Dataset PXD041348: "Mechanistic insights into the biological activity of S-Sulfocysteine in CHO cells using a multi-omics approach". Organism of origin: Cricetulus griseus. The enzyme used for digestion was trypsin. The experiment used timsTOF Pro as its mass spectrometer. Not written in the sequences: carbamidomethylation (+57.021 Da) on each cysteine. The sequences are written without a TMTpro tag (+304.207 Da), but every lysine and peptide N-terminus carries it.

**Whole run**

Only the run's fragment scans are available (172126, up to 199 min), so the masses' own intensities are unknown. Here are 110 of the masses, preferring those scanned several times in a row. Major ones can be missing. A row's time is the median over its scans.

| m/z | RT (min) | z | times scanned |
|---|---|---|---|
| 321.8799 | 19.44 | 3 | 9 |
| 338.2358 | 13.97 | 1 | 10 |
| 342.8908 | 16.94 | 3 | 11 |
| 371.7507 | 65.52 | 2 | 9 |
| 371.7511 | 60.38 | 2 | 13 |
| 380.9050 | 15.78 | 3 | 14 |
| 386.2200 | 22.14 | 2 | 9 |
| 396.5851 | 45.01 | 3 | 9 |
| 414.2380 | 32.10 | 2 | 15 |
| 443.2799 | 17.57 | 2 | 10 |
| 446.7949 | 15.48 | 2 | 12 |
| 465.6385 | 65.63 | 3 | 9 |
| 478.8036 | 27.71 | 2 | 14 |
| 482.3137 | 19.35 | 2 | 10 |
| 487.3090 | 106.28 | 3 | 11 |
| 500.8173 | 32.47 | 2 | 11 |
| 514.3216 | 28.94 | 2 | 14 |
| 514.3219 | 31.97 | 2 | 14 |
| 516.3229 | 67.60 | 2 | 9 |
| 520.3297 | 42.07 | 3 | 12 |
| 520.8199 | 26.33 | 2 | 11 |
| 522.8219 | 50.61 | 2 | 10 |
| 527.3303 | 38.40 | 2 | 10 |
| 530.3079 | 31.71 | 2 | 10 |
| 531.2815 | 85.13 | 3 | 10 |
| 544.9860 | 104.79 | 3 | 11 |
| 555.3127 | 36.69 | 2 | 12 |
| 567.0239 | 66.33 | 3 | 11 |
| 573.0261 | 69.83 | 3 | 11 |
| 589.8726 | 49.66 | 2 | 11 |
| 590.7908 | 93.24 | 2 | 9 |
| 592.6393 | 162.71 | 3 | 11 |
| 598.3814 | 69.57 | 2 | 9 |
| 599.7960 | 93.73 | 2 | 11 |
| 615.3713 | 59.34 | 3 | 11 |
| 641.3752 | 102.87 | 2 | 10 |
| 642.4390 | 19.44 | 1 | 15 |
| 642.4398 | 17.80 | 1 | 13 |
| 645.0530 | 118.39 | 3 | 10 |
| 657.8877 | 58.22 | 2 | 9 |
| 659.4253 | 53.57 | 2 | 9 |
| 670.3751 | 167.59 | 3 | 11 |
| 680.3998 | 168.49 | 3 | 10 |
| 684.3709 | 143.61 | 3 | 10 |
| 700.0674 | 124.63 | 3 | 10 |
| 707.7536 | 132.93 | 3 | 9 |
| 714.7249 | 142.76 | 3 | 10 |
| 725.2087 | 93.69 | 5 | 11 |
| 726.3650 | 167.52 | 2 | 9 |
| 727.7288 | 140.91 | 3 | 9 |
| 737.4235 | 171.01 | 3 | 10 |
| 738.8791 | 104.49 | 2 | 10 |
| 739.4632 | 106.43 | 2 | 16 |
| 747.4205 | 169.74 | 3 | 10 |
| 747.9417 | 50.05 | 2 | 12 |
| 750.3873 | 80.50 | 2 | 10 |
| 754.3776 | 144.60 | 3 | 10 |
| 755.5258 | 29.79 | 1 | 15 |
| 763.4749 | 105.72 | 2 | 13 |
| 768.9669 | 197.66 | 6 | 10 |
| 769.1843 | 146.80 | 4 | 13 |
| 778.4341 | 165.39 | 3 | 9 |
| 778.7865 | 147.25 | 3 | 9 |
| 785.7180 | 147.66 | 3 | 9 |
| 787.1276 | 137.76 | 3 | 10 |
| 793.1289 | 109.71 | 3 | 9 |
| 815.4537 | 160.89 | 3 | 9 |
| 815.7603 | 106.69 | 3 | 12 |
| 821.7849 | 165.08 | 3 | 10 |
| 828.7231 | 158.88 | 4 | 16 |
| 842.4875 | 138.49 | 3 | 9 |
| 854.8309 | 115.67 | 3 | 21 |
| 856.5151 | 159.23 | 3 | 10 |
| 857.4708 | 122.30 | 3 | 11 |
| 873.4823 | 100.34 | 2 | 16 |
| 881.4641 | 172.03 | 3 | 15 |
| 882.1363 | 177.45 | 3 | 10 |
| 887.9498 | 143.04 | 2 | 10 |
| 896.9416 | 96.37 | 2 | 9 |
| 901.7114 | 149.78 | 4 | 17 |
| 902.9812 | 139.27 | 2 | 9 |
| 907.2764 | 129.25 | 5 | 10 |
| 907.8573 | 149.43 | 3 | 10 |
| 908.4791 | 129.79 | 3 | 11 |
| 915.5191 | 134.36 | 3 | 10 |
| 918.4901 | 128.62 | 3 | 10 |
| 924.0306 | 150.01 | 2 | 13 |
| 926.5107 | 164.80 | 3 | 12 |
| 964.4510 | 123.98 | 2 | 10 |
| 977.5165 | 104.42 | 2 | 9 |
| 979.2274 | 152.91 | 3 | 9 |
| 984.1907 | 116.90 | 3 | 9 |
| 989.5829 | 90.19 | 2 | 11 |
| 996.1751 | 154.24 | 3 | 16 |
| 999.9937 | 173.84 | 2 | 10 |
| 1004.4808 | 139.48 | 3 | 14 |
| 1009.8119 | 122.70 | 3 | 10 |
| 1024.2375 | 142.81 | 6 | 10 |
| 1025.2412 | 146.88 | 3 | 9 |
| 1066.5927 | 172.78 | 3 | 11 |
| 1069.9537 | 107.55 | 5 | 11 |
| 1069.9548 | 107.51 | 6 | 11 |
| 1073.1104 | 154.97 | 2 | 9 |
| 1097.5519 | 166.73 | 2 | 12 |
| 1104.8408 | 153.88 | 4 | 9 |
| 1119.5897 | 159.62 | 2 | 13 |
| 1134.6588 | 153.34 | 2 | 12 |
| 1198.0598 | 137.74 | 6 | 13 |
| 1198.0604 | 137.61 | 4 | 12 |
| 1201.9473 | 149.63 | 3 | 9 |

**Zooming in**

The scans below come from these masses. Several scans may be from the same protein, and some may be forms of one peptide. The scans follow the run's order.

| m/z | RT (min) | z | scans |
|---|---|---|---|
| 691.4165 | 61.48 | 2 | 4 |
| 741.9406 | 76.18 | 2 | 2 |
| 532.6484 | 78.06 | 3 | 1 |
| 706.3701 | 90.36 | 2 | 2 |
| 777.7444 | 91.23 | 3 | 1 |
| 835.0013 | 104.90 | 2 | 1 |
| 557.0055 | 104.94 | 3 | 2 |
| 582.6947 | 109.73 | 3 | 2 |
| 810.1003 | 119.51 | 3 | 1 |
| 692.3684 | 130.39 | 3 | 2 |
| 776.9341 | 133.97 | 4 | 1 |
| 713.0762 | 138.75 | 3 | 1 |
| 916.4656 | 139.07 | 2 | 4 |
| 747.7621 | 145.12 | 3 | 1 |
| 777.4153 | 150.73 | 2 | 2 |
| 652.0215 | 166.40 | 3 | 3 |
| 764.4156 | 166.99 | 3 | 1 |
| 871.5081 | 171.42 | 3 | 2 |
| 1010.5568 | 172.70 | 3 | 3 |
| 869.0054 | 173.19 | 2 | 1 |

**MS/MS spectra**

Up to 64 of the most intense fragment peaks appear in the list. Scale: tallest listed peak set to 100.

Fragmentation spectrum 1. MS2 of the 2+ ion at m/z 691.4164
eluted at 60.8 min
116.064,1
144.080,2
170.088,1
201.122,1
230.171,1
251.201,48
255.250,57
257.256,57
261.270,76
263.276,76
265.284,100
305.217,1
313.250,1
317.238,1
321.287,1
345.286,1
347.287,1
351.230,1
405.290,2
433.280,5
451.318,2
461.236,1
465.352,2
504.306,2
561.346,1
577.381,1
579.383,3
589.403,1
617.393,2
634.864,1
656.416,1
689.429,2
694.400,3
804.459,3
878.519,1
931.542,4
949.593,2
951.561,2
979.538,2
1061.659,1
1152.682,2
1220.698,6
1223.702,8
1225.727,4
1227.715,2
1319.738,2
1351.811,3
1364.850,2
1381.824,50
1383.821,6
Leading candidate: QALADQK
P(correct): 90%
Source protein: ATP-dependent RNA helicase DHX8 (LOC103158905, A0A9J7GID0)
Peak assignments: y1 at 451.318, y2 at 579.383, y3 at 694.400, y5 at 878.519, b1 at 433.280, b2 at 504.306, b3 at 617.393, y6-18 at 931.542, a3 at 589.403, prec at 1381.824

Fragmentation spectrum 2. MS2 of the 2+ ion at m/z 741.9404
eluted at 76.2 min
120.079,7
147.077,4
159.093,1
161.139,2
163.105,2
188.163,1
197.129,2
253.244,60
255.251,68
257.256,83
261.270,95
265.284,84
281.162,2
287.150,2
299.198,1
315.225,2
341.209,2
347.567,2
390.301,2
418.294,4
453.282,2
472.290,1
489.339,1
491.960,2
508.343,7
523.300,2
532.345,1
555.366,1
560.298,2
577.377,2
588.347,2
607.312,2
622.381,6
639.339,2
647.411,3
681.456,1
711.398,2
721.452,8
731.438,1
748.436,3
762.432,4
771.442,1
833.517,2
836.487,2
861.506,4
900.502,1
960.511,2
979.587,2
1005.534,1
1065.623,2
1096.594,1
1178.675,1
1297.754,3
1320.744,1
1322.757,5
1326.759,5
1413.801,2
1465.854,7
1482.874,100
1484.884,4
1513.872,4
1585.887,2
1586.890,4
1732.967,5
Leading candidate: LASADVNGK
P(correct): 90%
Source protein: WD repeat-containing protein 11 (Wdr11, A0A9J7FLU1)
Peak assignments: y2 at 508.343, y3 at 622.381, y4 at 721.452, y5 at 836.487, b1 at 418.294, b2 at 489.339, b4 at 647.411, b5 at 762.432, b6 at 861.506, a1 at 390.301, prec at 1482.874

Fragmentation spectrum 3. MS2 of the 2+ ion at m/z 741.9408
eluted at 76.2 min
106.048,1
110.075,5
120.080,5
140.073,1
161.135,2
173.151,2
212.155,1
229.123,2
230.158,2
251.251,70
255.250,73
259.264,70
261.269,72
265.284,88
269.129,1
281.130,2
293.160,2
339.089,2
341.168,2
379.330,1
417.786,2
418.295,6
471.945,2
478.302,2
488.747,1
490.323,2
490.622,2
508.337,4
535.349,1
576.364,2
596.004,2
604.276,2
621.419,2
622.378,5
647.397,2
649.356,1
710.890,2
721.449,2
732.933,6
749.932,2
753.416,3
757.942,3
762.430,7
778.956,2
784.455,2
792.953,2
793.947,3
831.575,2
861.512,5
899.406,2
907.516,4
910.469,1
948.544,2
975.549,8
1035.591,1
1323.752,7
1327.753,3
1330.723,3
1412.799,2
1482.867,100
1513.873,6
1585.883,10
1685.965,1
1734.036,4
The same precursor as scan 2 and at about the same time. Recurring here: that scan's b1, b4, b5, b6, y2, y3 and y4.
Leading candidate: LASADVNGK
P(correct): 90%
Source protein: WD repeat-containing protein 11 (Wdr11, A0A9J7FLU1)
Peak assignments: y2 at 508.337, y3 at 622.378, y4 at 721.449, y6 at 907.516, b1 at 418.295, b3 at 576.364, b4 at 647.397, b5 at 762.430, b6 at 861.512, b7 at 975.549, prec-18^2+ at 732.933, prec at 1482.867

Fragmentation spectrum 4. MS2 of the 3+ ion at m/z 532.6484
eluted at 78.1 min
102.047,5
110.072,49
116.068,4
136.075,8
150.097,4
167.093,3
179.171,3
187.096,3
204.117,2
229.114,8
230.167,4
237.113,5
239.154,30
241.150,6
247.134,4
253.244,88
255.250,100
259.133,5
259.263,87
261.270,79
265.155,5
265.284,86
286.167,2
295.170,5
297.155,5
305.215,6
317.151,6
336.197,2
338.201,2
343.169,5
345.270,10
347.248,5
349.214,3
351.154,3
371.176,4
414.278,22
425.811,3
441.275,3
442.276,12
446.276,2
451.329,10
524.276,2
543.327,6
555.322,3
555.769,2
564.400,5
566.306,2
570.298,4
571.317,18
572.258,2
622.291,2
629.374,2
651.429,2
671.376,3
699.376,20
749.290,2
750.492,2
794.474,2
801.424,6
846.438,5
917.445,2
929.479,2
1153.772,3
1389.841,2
Leading candidate: HEQFVSIK
P(correct): 98%
Source protein: Protein regulator of cytokinesis 1 isoform X1 (Prc1, A0A9J7FMG0)
Peak assignments: y2 at 564.400, y3 at 651.429, y4 at 750.492, b1 at 442.276, b2 at 571.317, b2^2+ at 286.167, b3 at 699.376, b4 at 846.438, a1 at 414.278, a2 at 543.327, a3 at 671.376, H immonium at 110.072, intact tag at 305.215

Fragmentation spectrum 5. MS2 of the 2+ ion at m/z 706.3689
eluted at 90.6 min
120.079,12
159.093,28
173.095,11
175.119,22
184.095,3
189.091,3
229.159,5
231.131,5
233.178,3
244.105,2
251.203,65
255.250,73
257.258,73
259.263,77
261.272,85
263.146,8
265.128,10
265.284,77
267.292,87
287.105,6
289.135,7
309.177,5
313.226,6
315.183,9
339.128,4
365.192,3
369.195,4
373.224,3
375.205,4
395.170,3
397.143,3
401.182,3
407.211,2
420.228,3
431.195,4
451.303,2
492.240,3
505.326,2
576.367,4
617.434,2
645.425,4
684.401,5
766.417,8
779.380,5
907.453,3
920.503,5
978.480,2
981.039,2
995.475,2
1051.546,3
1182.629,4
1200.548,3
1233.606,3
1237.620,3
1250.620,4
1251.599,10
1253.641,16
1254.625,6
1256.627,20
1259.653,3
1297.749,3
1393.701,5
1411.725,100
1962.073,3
Leading candidate: SLATNEMWR
P(correct): 35%
Not ruled out: other [65%]
Source protein: Single-stranded DNA-binding protein (Ssbp1, G3HGL0), if the peptide is right
Peak assignments: y1 at 175.119, y3 at 492.240, b2 at 505.326, b3 at 576.367, b6 at 920.503, b7 at 1051.546, b8 at 1237.620, prec at 1411.725, W immonium at 159.093

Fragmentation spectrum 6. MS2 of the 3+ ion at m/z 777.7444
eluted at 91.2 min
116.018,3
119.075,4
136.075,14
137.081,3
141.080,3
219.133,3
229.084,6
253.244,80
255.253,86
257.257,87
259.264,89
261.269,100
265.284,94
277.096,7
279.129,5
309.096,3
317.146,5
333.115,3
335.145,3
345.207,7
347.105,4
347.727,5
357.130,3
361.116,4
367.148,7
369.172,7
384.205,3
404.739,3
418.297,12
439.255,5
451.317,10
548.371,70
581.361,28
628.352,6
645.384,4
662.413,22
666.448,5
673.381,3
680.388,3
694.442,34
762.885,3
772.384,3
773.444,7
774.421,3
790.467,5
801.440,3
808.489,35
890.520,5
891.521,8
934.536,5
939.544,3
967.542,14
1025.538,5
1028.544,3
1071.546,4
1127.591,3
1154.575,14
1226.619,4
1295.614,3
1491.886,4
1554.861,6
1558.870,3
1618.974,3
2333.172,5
Leading candidate: LYLNCGEASQTQNPK
P(correct): 99%
Source protein: Guanine nucleotide exchange factor subunit RIC1 (Ric1, A0A8C2MA15)
Peak assignments: y1 at 451.317, y2 at 548.371, y3 at 662.413, y4 at 790.467, y5 at 891.521, b1 at 418.297, b2 at 581.361, b3 at 694.442, b4 at 808.489, b6 at 1025.538, b7 at 1154.575, y3-17 at 645.384, y4-17 at 773.444, b9-17 at 1295.614, a3 at 666.448, int. SQT at 317.146, Y immonium at 136.075

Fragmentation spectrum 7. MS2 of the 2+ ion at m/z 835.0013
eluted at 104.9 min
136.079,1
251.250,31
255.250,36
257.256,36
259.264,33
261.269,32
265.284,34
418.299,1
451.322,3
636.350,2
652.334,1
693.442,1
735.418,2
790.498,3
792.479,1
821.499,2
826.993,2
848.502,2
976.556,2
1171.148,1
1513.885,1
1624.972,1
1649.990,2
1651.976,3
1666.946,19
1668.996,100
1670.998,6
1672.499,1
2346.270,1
Leading candidate: ETTVLQLEK
P(correct): 90%
Source protein: Protein regulator of cytokinesis 1 isoform X1 (Prc1, A0A9J7FMG0)
Peak assignments: y1 at 451.322, y3 at 693.442, y4 at 821.499, b3 at 636.350, b4 at 735.418, b5 at 848.502, b6 at 976.556, prec at 1668.996

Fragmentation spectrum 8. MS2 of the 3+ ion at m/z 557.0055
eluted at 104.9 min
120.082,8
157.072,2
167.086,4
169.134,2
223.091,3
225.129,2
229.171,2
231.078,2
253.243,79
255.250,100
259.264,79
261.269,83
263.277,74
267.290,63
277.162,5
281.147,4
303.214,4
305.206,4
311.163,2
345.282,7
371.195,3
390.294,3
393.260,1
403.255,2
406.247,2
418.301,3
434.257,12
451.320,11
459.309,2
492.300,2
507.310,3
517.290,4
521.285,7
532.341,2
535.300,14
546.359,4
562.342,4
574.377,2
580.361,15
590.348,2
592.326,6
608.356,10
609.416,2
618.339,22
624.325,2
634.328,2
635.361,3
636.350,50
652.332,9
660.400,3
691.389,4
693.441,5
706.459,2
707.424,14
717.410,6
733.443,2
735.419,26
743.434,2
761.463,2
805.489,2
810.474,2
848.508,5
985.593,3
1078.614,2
The same neutral mass as scan 7, at another charge and at about the same time. The peaks in common include that scan's b3, b4, b5, y1 and y3.
Leading candidate: ETTVLQLEK
P(correct): 99%
Source protein: Protein regulator of cytokinesis 1 isoform X1 (Prc1, A0A9J7FMG0)
Peak assignments: y1 at 451.320, y2 at 580.361, y3 at 693.441, b1 at 434.257, b2 at 535.300, b3 at 636.350, b4 at 735.419, b5 at 848.508, y2-18 at 562.342, b2-18 at 517.290, b3-18 at 618.339, b4-18 at 717.410, a2 at 507.310, a3 at 608.356, a4 at 707.424

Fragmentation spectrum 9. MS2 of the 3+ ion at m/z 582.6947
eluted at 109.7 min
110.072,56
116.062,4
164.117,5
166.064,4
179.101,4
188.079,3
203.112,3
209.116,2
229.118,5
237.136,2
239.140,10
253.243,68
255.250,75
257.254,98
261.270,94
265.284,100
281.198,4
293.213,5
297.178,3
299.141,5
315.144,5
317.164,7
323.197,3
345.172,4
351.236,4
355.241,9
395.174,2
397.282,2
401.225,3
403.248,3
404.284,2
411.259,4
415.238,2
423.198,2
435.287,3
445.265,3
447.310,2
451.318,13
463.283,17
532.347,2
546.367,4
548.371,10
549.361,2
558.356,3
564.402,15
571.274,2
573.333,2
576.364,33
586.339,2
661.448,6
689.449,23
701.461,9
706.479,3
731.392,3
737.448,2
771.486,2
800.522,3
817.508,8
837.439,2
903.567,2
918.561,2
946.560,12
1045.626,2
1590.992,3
Leading candidate: GTILQEVHLK
P(correct): 99%
Source protein: WD repeat-containing protein 11 (Wdr11, A0A9J7FLU1)
Peak assignments: y1 at 451.318, y2 at 564.402, y3 at 701.461, y3^2+ at 351.236, y4 at 800.522, b2 at 463.283, b3 at 576.364, b4 at 689.449, b5 at 817.508, b6 at 946.560, b7 at 1045.626, b3-18 at 558.356, a2 at 435.287, a3 at 548.371, a6 at 918.561, H immonium at 110.072

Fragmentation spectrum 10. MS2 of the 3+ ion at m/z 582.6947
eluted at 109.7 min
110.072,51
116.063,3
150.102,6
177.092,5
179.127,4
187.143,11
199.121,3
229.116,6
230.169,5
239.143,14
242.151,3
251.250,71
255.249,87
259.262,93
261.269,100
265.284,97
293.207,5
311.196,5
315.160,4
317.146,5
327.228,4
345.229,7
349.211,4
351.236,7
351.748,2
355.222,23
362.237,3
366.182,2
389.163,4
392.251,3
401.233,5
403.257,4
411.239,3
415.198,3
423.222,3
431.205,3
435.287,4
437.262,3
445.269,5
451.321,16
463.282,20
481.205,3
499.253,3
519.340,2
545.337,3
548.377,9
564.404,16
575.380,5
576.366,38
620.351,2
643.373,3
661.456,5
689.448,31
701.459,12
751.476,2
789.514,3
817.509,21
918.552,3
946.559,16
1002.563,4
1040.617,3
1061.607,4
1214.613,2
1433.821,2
Same precursor as scan 9 and at about the same time. Recurring here: scan 9's b3, b4, b5, b6, y1, y2, y3 and y3^2+.
Leading candidate: GTILQEVHLK
P(correct): 99%
Source protein: WD repeat-containing protein 11 (Wdr11, A0A9J7FLU1)
Peak assignments: y1 at 451.321, y2 at 564.404, y3 at 701.459, y3^2+ at 351.236, b1 at 362.237, b2 at 463.282, b3 at 576.366, b4 at 689.448, b5 at 817.509, b6 at 946.559, y4-17^2+ at 392.251, y6-17 at 1040.617, b2-18 at 445.269, a2 at 435.287, a3 at 548.377, a4 at 661.456, a5 at 789.514, a6 at 918.552, H immonium at 110.072

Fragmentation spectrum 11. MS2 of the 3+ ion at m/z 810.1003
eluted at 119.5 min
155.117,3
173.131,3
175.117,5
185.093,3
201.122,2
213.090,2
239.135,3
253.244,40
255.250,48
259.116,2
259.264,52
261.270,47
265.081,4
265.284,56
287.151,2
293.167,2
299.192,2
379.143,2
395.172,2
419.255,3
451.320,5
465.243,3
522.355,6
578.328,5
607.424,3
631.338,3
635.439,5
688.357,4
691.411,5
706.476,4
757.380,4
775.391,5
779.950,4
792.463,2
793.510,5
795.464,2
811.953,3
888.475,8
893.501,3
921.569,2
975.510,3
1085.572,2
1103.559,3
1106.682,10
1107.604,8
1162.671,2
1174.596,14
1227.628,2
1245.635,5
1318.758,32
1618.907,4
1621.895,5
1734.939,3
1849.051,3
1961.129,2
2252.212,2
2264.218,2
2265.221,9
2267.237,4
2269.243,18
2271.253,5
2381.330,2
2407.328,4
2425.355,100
Leading candidate: NPDGSLSQAAMMQSALAK
P(correct): 90%
Source protein: ATP-dependent RNA helicase DHX8 (LOC103158905, A0A9J7GID0)
Peak assignments: y1 at 451.320, y2 at 522.355, y3 at 635.439, y4 at 706.476, y5 at 793.510, y6 at 921.569, b1 at 419.255, b3 at 631.338, b4 at 688.357, b5 at 775.391, b6 at 888.475, b7 at 975.510, b8 at 1103.559, b9 at 1174.596, b10 at 1245.635, b5-18 at 757.380, b10-18 at 1227.628
Likely co-fragmented peptide: CILTTVDPDTGIIDRK [z=3] - b2 at 578.328, y2 at 607.424, b3 at 691.411, b4 at 792.463, b5 at 893.501, y7 at 1106.682, b7 at 1107.604, y9 at 1318.758, y15 at 1961.129

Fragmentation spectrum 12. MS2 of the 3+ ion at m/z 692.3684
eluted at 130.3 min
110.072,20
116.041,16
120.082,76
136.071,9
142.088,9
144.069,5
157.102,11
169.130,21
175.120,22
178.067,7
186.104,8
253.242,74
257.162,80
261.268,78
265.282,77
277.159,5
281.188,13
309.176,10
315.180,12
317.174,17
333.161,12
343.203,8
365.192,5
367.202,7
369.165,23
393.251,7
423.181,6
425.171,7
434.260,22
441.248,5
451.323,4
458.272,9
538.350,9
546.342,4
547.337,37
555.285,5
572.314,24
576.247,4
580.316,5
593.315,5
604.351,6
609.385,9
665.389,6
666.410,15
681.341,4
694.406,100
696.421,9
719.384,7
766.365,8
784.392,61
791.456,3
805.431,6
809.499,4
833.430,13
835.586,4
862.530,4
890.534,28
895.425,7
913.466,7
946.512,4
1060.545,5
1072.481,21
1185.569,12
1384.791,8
Leading candidate: ELFPVLCQPDNPSVR
P(correct): 99%
Source protein: ATP-dependent RNA helicase DHX8 (LOC103158905, A0A9J7GID0)
Peak assignments: y1 at 175.120, y4 at 458.272, y5 at 572.314, y7 at 784.392, y9 at 1072.481, y10 at 1185.569, b1 at 434.260, b2 at 547.337, b3 at 694.406, b4 at 791.456, b5 at 890.534, y2-17 at 257.162, y3-18 at 343.203, y4-17 at 441.248, y5-17 at 555.285, y8-17 at 895.425, a3 at 666.410, a5 at 862.530, F immonium at 120.082

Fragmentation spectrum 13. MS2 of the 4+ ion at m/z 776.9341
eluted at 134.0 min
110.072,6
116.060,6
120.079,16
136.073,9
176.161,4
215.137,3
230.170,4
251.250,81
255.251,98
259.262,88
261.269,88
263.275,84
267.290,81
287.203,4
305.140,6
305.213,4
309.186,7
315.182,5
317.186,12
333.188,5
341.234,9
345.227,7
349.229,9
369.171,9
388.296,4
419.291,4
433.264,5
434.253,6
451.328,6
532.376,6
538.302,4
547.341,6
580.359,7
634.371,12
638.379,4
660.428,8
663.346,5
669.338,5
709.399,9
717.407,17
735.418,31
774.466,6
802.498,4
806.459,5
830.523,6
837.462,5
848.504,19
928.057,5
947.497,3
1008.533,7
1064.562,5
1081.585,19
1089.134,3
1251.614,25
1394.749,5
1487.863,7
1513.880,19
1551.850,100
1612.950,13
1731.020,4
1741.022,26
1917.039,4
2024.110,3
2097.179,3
Leading candidate: ELSTLCNELQVKPFQEEK
P(correct): 99%
Source protein: Protein regulator of cytokinesis 1 isoform X1 (Prc1, A0A9J7FMG0)
Peak assignments: y2 at 580.359, y3 at 709.399, y4 at 837.462, y6 at 1081.585, y7 at 1513.880, y8 at 1612.950, y9 at 1741.022, y12 at 2097.179, b1 at 434.253, b2 at 547.341, b3 at 634.371, b4 at 735.418, b5 at 848.504, b6 at 1008.533, b8 at 1251.614, b12 at 2024.110, y6-17 at 1064.562, b4-18 at 717.407, F immonium at 120.079, intact tag at 305.213

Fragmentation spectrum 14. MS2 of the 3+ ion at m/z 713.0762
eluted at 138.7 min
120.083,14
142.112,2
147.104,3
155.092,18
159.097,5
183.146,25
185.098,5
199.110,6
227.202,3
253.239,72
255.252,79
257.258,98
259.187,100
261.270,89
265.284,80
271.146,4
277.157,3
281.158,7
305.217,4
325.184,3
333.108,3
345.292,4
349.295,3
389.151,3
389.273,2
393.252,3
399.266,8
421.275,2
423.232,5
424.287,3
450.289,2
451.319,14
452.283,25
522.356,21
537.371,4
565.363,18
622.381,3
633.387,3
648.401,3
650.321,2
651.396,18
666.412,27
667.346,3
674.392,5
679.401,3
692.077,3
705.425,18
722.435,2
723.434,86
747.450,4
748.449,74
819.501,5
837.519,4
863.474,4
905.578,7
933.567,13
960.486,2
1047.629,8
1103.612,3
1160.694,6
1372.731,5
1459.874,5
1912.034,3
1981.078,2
Leading candidate: FLTGPLNLNDPEAK
P(correct): 99%
Source protein: Vacuolar fusion protein CCZ1 homolog isoform X1 (LOC100769148, A0A9J7FVR3)
Peak assignments: y1 at 451.319, y2 at 522.356, y3 at 651.396, y4 at 748.449, y5 at 863.474, b1 at 452.283, b2 at 565.363, b3 at 666.412, b4 at 723.434, b6 at 933.567, b8 at 1160.694, y3-18 at 633.387, y5-18^2+ at 423.232, y6-17 at 960.486, b3-18 at 648.401, b4-18 at 705.425, b10-17 at 1372.731, a1 at 424.287, a2 at 537.371, a6 at 905.578, int. PLN at 325.184, F immonium at 120.083

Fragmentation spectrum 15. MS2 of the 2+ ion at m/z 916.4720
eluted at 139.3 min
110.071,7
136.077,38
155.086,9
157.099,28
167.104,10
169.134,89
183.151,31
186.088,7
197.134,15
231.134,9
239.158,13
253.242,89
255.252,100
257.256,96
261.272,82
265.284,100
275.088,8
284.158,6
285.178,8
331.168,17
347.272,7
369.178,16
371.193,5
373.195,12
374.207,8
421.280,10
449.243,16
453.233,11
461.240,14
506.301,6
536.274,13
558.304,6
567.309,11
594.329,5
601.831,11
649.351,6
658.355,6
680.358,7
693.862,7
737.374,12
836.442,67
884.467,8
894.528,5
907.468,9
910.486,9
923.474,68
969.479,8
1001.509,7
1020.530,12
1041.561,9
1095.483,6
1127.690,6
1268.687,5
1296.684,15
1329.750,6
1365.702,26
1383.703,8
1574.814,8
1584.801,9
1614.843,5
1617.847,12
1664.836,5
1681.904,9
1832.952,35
Leading candidate: NSSSGVSPLYSPVSF
P(correct): 99%
Source protein: WD repeat-containing protein 11 (Wdr11, A0A9J7FLU1)
Peak assignments: y4 at 449.243, y5 at 536.274, b4 at 680.358, b5 at 737.374, b6 at 836.442, b7 at 923.474, b8 at 1020.530, b10 at 1296.684, b11 at 1383.703, b11-18 at 1365.702, a10 at 1268.687, prec-18^2+ at 907.468, int. SPVS at 371.193, int. PLY at 374.207, int. SPLY at 461.240, Y immonium at 136.077

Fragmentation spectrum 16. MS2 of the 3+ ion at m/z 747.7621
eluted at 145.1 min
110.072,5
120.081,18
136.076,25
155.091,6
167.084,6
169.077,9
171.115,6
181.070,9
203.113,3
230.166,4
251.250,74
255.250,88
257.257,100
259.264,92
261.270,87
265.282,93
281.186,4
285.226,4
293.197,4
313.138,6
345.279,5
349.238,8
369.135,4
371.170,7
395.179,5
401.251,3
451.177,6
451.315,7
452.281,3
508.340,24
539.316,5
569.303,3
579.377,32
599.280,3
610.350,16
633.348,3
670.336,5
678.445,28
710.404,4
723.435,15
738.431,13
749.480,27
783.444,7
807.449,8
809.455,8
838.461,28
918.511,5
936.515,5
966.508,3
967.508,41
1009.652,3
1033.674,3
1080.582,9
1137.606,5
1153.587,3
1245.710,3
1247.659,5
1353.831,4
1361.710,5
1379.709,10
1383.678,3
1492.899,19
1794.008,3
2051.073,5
Leading candidate: FSAIDELGQNIAVAGK
P(correct): 99%
Source protein: Guanine nucleotide exchange factor subunit RIC1 (Ric1, A0A8C2MA15)
Peak assignments: y1 at 451.315, y2 at 508.340, y3 at 579.377, y4 at 678.445, y5 at 749.480, b1 at 452.281, b2 at 539.316, b3 at 610.350, b4 at 723.435, b5 at 838.461, b6 at 967.508, b7 at 1080.582, b8 at 1137.606, b10 at 1379.709, b9-18 at 1247.659, b10-18 at 1361.710, F immonium at 120.081

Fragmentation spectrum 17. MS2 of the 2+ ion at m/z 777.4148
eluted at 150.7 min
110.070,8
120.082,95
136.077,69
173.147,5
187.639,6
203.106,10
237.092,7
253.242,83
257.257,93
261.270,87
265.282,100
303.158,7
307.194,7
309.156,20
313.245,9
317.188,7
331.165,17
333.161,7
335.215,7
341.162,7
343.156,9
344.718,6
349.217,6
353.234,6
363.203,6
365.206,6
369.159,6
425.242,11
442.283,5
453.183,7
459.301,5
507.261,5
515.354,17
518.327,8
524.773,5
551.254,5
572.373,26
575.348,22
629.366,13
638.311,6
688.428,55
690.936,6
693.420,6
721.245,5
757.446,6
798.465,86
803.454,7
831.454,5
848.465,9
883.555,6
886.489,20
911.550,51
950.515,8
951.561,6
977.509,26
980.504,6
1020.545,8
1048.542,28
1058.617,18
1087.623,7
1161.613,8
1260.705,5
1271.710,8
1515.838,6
Leading candidate: NVGLCEAIVQF
P(correct): 99%
Source protein: Vacuolar fusion protein CCZ1 homolog isoform X1 (LOC100769148, A0A9J7FVR3)
Peak assignments: b2 at 518.327, b3 at 575.348, b4 at 688.428, b5 at 848.465, b6 at 977.509, b7 at 1048.542, b8 at 1161.613, b9 at 1260.705, a7 at 1020.545, F immonium at 120.082

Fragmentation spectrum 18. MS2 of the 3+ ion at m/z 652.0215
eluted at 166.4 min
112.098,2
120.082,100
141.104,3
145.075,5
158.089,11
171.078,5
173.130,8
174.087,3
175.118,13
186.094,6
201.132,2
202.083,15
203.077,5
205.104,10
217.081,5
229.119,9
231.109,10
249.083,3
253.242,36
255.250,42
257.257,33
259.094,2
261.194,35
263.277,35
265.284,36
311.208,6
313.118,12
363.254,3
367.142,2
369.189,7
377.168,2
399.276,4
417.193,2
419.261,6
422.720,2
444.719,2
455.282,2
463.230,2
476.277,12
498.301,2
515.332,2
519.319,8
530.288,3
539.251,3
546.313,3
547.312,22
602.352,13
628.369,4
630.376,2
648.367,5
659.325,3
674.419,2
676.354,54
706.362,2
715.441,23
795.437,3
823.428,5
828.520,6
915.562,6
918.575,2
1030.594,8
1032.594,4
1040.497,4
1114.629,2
Leading candidate: NGAEFTDSLISNLLR
P(correct): 99%
Source protein: ATP-dependent RNA helicase DHX8 (LOC103158905, A0A9J7GID0)
Peak assignments: y1 at 175.118, y4 at 515.332, y5 at 602.352, y6 at 715.441, y7 at 828.520, y8 at 915.562, y9 at 1030.594, b1 at 419.261, b2 at 476.277, b3 at 547.312, b4 at 676.354, b5 at 823.428, y4-17 at 498.301, y10-17 at 1114.629, b3-17 at 530.288, b4-17 at 659.325, a3 at 519.319, int. SN-28 at 174.087, int. SN at 202.083, int. TD at 217.081, int. TDSL at 417.193, F immonium at 120.082

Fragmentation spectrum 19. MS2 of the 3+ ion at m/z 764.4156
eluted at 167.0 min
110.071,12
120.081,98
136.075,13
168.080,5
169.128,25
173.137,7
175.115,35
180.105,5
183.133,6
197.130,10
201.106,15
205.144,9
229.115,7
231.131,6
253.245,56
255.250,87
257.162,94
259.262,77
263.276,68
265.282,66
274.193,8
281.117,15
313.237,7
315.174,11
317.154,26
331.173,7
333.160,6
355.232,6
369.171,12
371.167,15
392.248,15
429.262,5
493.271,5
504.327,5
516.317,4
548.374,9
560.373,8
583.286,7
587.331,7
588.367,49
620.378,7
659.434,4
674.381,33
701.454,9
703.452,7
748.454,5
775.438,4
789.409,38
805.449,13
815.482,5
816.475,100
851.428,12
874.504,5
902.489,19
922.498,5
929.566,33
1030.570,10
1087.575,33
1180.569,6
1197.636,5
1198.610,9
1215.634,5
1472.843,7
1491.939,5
Leading candidate: SPVLDLFQGQLDSAELVR
P(correct): 90%
Source protein: Thioredoxin domain containing 11 (Txndc11, A0A8C2QJE5)
Peak assignments: y4 at 516.317, y6 at 674.381, y7 at 789.409, y8 at 902.489, y9 at 1030.570, y10 at 1087.575, y11 at 1215.634, b1 at 392.248, b3 at 588.367, b4 at 701.454, b5 at 816.475, b6 at 929.566, y2-17 at 257.162, y11-18 at 1197.636, y11-17 at 1198.610, a3 at 560.373, int. PV at 197.130, F immonium at 120.081

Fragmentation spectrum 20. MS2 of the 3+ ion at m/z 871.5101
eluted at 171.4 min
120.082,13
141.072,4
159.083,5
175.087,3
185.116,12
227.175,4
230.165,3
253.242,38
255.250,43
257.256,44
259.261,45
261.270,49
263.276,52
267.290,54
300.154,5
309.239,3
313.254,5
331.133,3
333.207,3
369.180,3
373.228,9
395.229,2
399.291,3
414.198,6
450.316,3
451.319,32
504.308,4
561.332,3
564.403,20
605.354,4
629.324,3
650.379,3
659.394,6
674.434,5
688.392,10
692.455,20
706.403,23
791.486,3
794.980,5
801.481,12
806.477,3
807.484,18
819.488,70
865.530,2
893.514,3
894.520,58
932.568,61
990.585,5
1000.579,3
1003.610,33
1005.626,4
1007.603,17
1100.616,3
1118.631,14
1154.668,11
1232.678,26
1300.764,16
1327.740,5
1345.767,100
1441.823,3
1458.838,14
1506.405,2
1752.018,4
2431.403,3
Leading candidate: QATTIIADNIIFLSDQIK
P(correct): 99%
Source protein: Single-stranded DNA-binding protein (Ssbp1, G3HGL0)
Peak assignments: y1 at 451.319, y2 at 564.403, y3 at 692.455, y4 at 807.484, y5 at 894.520, y6 at 1007.603, y7 at 1154.668, b2 at 504.308, b3 at 605.354, b4 at 706.403, b5 at 819.488, b6 at 932.568, b7 at 1003.610, b8 at 1118.631, b9 at 1232.678, b10 at 1345.767, b11 at 1458.838, y6-17 at 990.585, b4-18 at 688.392, b5-18 at 801.481, b8-18 at 1100.616, b10-18 at 1327.740, b11-17 at 1441.823, int. II at 227.175, int. IAD at 300.154, int. IADN at 414.198, F immonium at 120.082

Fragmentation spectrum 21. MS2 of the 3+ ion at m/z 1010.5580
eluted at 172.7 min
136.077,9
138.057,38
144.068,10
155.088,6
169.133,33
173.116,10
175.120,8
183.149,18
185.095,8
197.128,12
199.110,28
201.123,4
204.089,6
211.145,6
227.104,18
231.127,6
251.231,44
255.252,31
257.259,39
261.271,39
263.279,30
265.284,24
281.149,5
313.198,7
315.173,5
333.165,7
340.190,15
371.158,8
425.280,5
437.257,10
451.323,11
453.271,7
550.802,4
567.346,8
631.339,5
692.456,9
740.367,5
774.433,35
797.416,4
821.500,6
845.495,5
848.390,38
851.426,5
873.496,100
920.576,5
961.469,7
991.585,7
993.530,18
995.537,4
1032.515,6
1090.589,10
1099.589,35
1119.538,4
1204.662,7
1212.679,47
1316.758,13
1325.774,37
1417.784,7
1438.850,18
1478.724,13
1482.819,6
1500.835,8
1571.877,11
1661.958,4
Leading candidate: SLGPDVPELIILPVYSALPSEMQTR
P(correct): 99%
Source protein: ATP-dependent RNA helicase DHX8 (LOC103158905, A0A9J7GID0)
Peak assignments: y1 at 175.120, y7 at 848.390, y8 at 961.469, y9 at 1032.515, y10 at 1119.538, y13 at 1478.724, b5 at 774.433, b6 at 873.496, b8 at 1099.589, b9 at 1212.679, b10 at 1325.774, b11 at 1438.850, int. PELI at 453.271, int. PVYSAL at 631.339, Y immonium at 136.077

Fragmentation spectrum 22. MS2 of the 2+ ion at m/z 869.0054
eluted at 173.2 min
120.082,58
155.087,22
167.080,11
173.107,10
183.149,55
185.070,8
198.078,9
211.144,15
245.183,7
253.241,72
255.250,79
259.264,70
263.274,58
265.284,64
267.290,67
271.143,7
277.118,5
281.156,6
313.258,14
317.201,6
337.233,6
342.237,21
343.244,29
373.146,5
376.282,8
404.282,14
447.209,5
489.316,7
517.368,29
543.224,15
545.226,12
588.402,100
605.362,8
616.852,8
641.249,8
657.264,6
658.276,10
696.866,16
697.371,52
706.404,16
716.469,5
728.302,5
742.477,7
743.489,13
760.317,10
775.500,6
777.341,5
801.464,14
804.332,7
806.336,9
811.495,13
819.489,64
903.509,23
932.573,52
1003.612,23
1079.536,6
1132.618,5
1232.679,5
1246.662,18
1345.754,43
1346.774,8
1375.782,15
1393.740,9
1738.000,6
Compared with scan 20, this peptide measures about 875.51 Da lighter. Recurring here: scan 20's b3, b4, b5, b6, b7, b9 and b10.
Leading candidate: QATTIIADNIIFL
P(correct): 99%
Source protein: Single-stranded DNA-binding protein (Ssbp1, G3HGL0)
Peak assignments: b3 at 605.362, b4 at 706.404, b5 at 819.489, b6 at 932.573, b7 at 1003.612, b9 at 1232.679, b10 at 1345.754, F immonium at 120.082

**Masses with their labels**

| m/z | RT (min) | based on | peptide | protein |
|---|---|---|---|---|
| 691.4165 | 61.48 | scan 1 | QALADQK | ATP-dependent RNA helicase DHX8 (A0A9J7GID0) |
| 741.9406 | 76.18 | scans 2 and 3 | LASADVNGK | Wdr11 |
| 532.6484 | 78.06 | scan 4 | HEQFVSIK | Prc1 |
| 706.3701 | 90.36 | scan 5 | SLATNEMWR (only a guess) | Ssbp1, if the peptide is right |
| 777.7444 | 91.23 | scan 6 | LYLNCGEASQTQNPK | Ric1 |
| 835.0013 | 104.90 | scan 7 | ETTVLQLEK | Prc1 |
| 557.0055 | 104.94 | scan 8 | ETTVLQLEK | Prc1 |
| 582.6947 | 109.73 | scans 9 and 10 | GTILQEVHLK | Wdr11 |
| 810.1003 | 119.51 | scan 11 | NPDGSLSQAAMMQSALAK | ATP-dependent RNA helicase DHX8 (A0A9J7GID0) |
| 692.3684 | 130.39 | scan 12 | ELFPVLCQPDNPSVR | ATP-dependent RNA helicase DHX8 (A0A9J7GID0) |
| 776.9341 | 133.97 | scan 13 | ELSTLCNELQVKPFQEEK | Prc1 |
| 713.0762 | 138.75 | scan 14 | FLTGPLNLNDPEAK | Vacuolar fusion protein CCZ1 homolog isoform X1 (A0A9J7FVR3) |
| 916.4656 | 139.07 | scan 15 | NSSSGVSPLYSPVSF | Wdr11 |
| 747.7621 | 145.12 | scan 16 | FSAIDELGQNIAVAGK | Ric1 |
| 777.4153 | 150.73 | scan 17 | NVGLCEAIVQF | Vacuolar fusion protein CCZ1 homolog isoform X1 (A0A9J7FVR3) |
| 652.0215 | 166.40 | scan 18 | NGAEFTDSLISNLLR | ATP-dependent RNA helicase DHX8 (A0A9J7GID0) |
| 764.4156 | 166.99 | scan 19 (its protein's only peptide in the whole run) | SPVLDLFQGQLDSAELVR | Txndc11 (rests on one peptide) |
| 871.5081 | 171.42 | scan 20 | QATTIIADNIIFLSDQIK | Ssbp1 |
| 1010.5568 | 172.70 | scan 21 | SLGPDVPELIILPVYSALPSEMQTR | ATP-dependent RNA helicase DHX8 (A0A9J7GID0) |
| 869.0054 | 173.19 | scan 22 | QATTIIADNIIFL | Ssbp1 |

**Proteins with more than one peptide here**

- Scans 1, 11, 12, 18 and 21: 5 peptides of ATP-dependent RNA helicase DHX8 (LOC103158905, A0A9J7GID0). These scans cover residues 73-87, 117-131, 479-496, 811-835 and 1037-1043 of its 1232 residues.
- Scans 2, 3, 9, 10 and 15: 3 peptides of WD repeat-containing protein 11 (Wdr11, A0A9J7FLU1). These scans cover residues 86-94, 400-414 and 448-457 of its 1228 residues.
- Scans 4, 7, 8 and 13: 3 peptides of Protein regulator of cytokinesis 1 isoform X1 (Prc1, A0A9J7FMG0). These scans cover residues 75-101 and 171-178 of its 620 residues.
- Scans 6 and 16: 2 peptides of Guanine nucleotide exchange factor subunit RIC1 (Ric1, A0A8C2MA15). These scans cover residues 430-444 and 498-513 of its 1422 residues.
- Scans 14 and 17: 2 peptides of Vacuolar fusion protein CCZ1 homolog isoform X1 (LOC100769148, A0A9J7FVR3). These scans cover residues 59-69 and 280-293 of its 495 residues.
- Scans 20 and 22: 2 peptides of Single-stranded DNA-binding protein (Ssbp1, G3HGL0). These scans cover residues 128-145 of its 148 residues. Scan 5 may belong here too.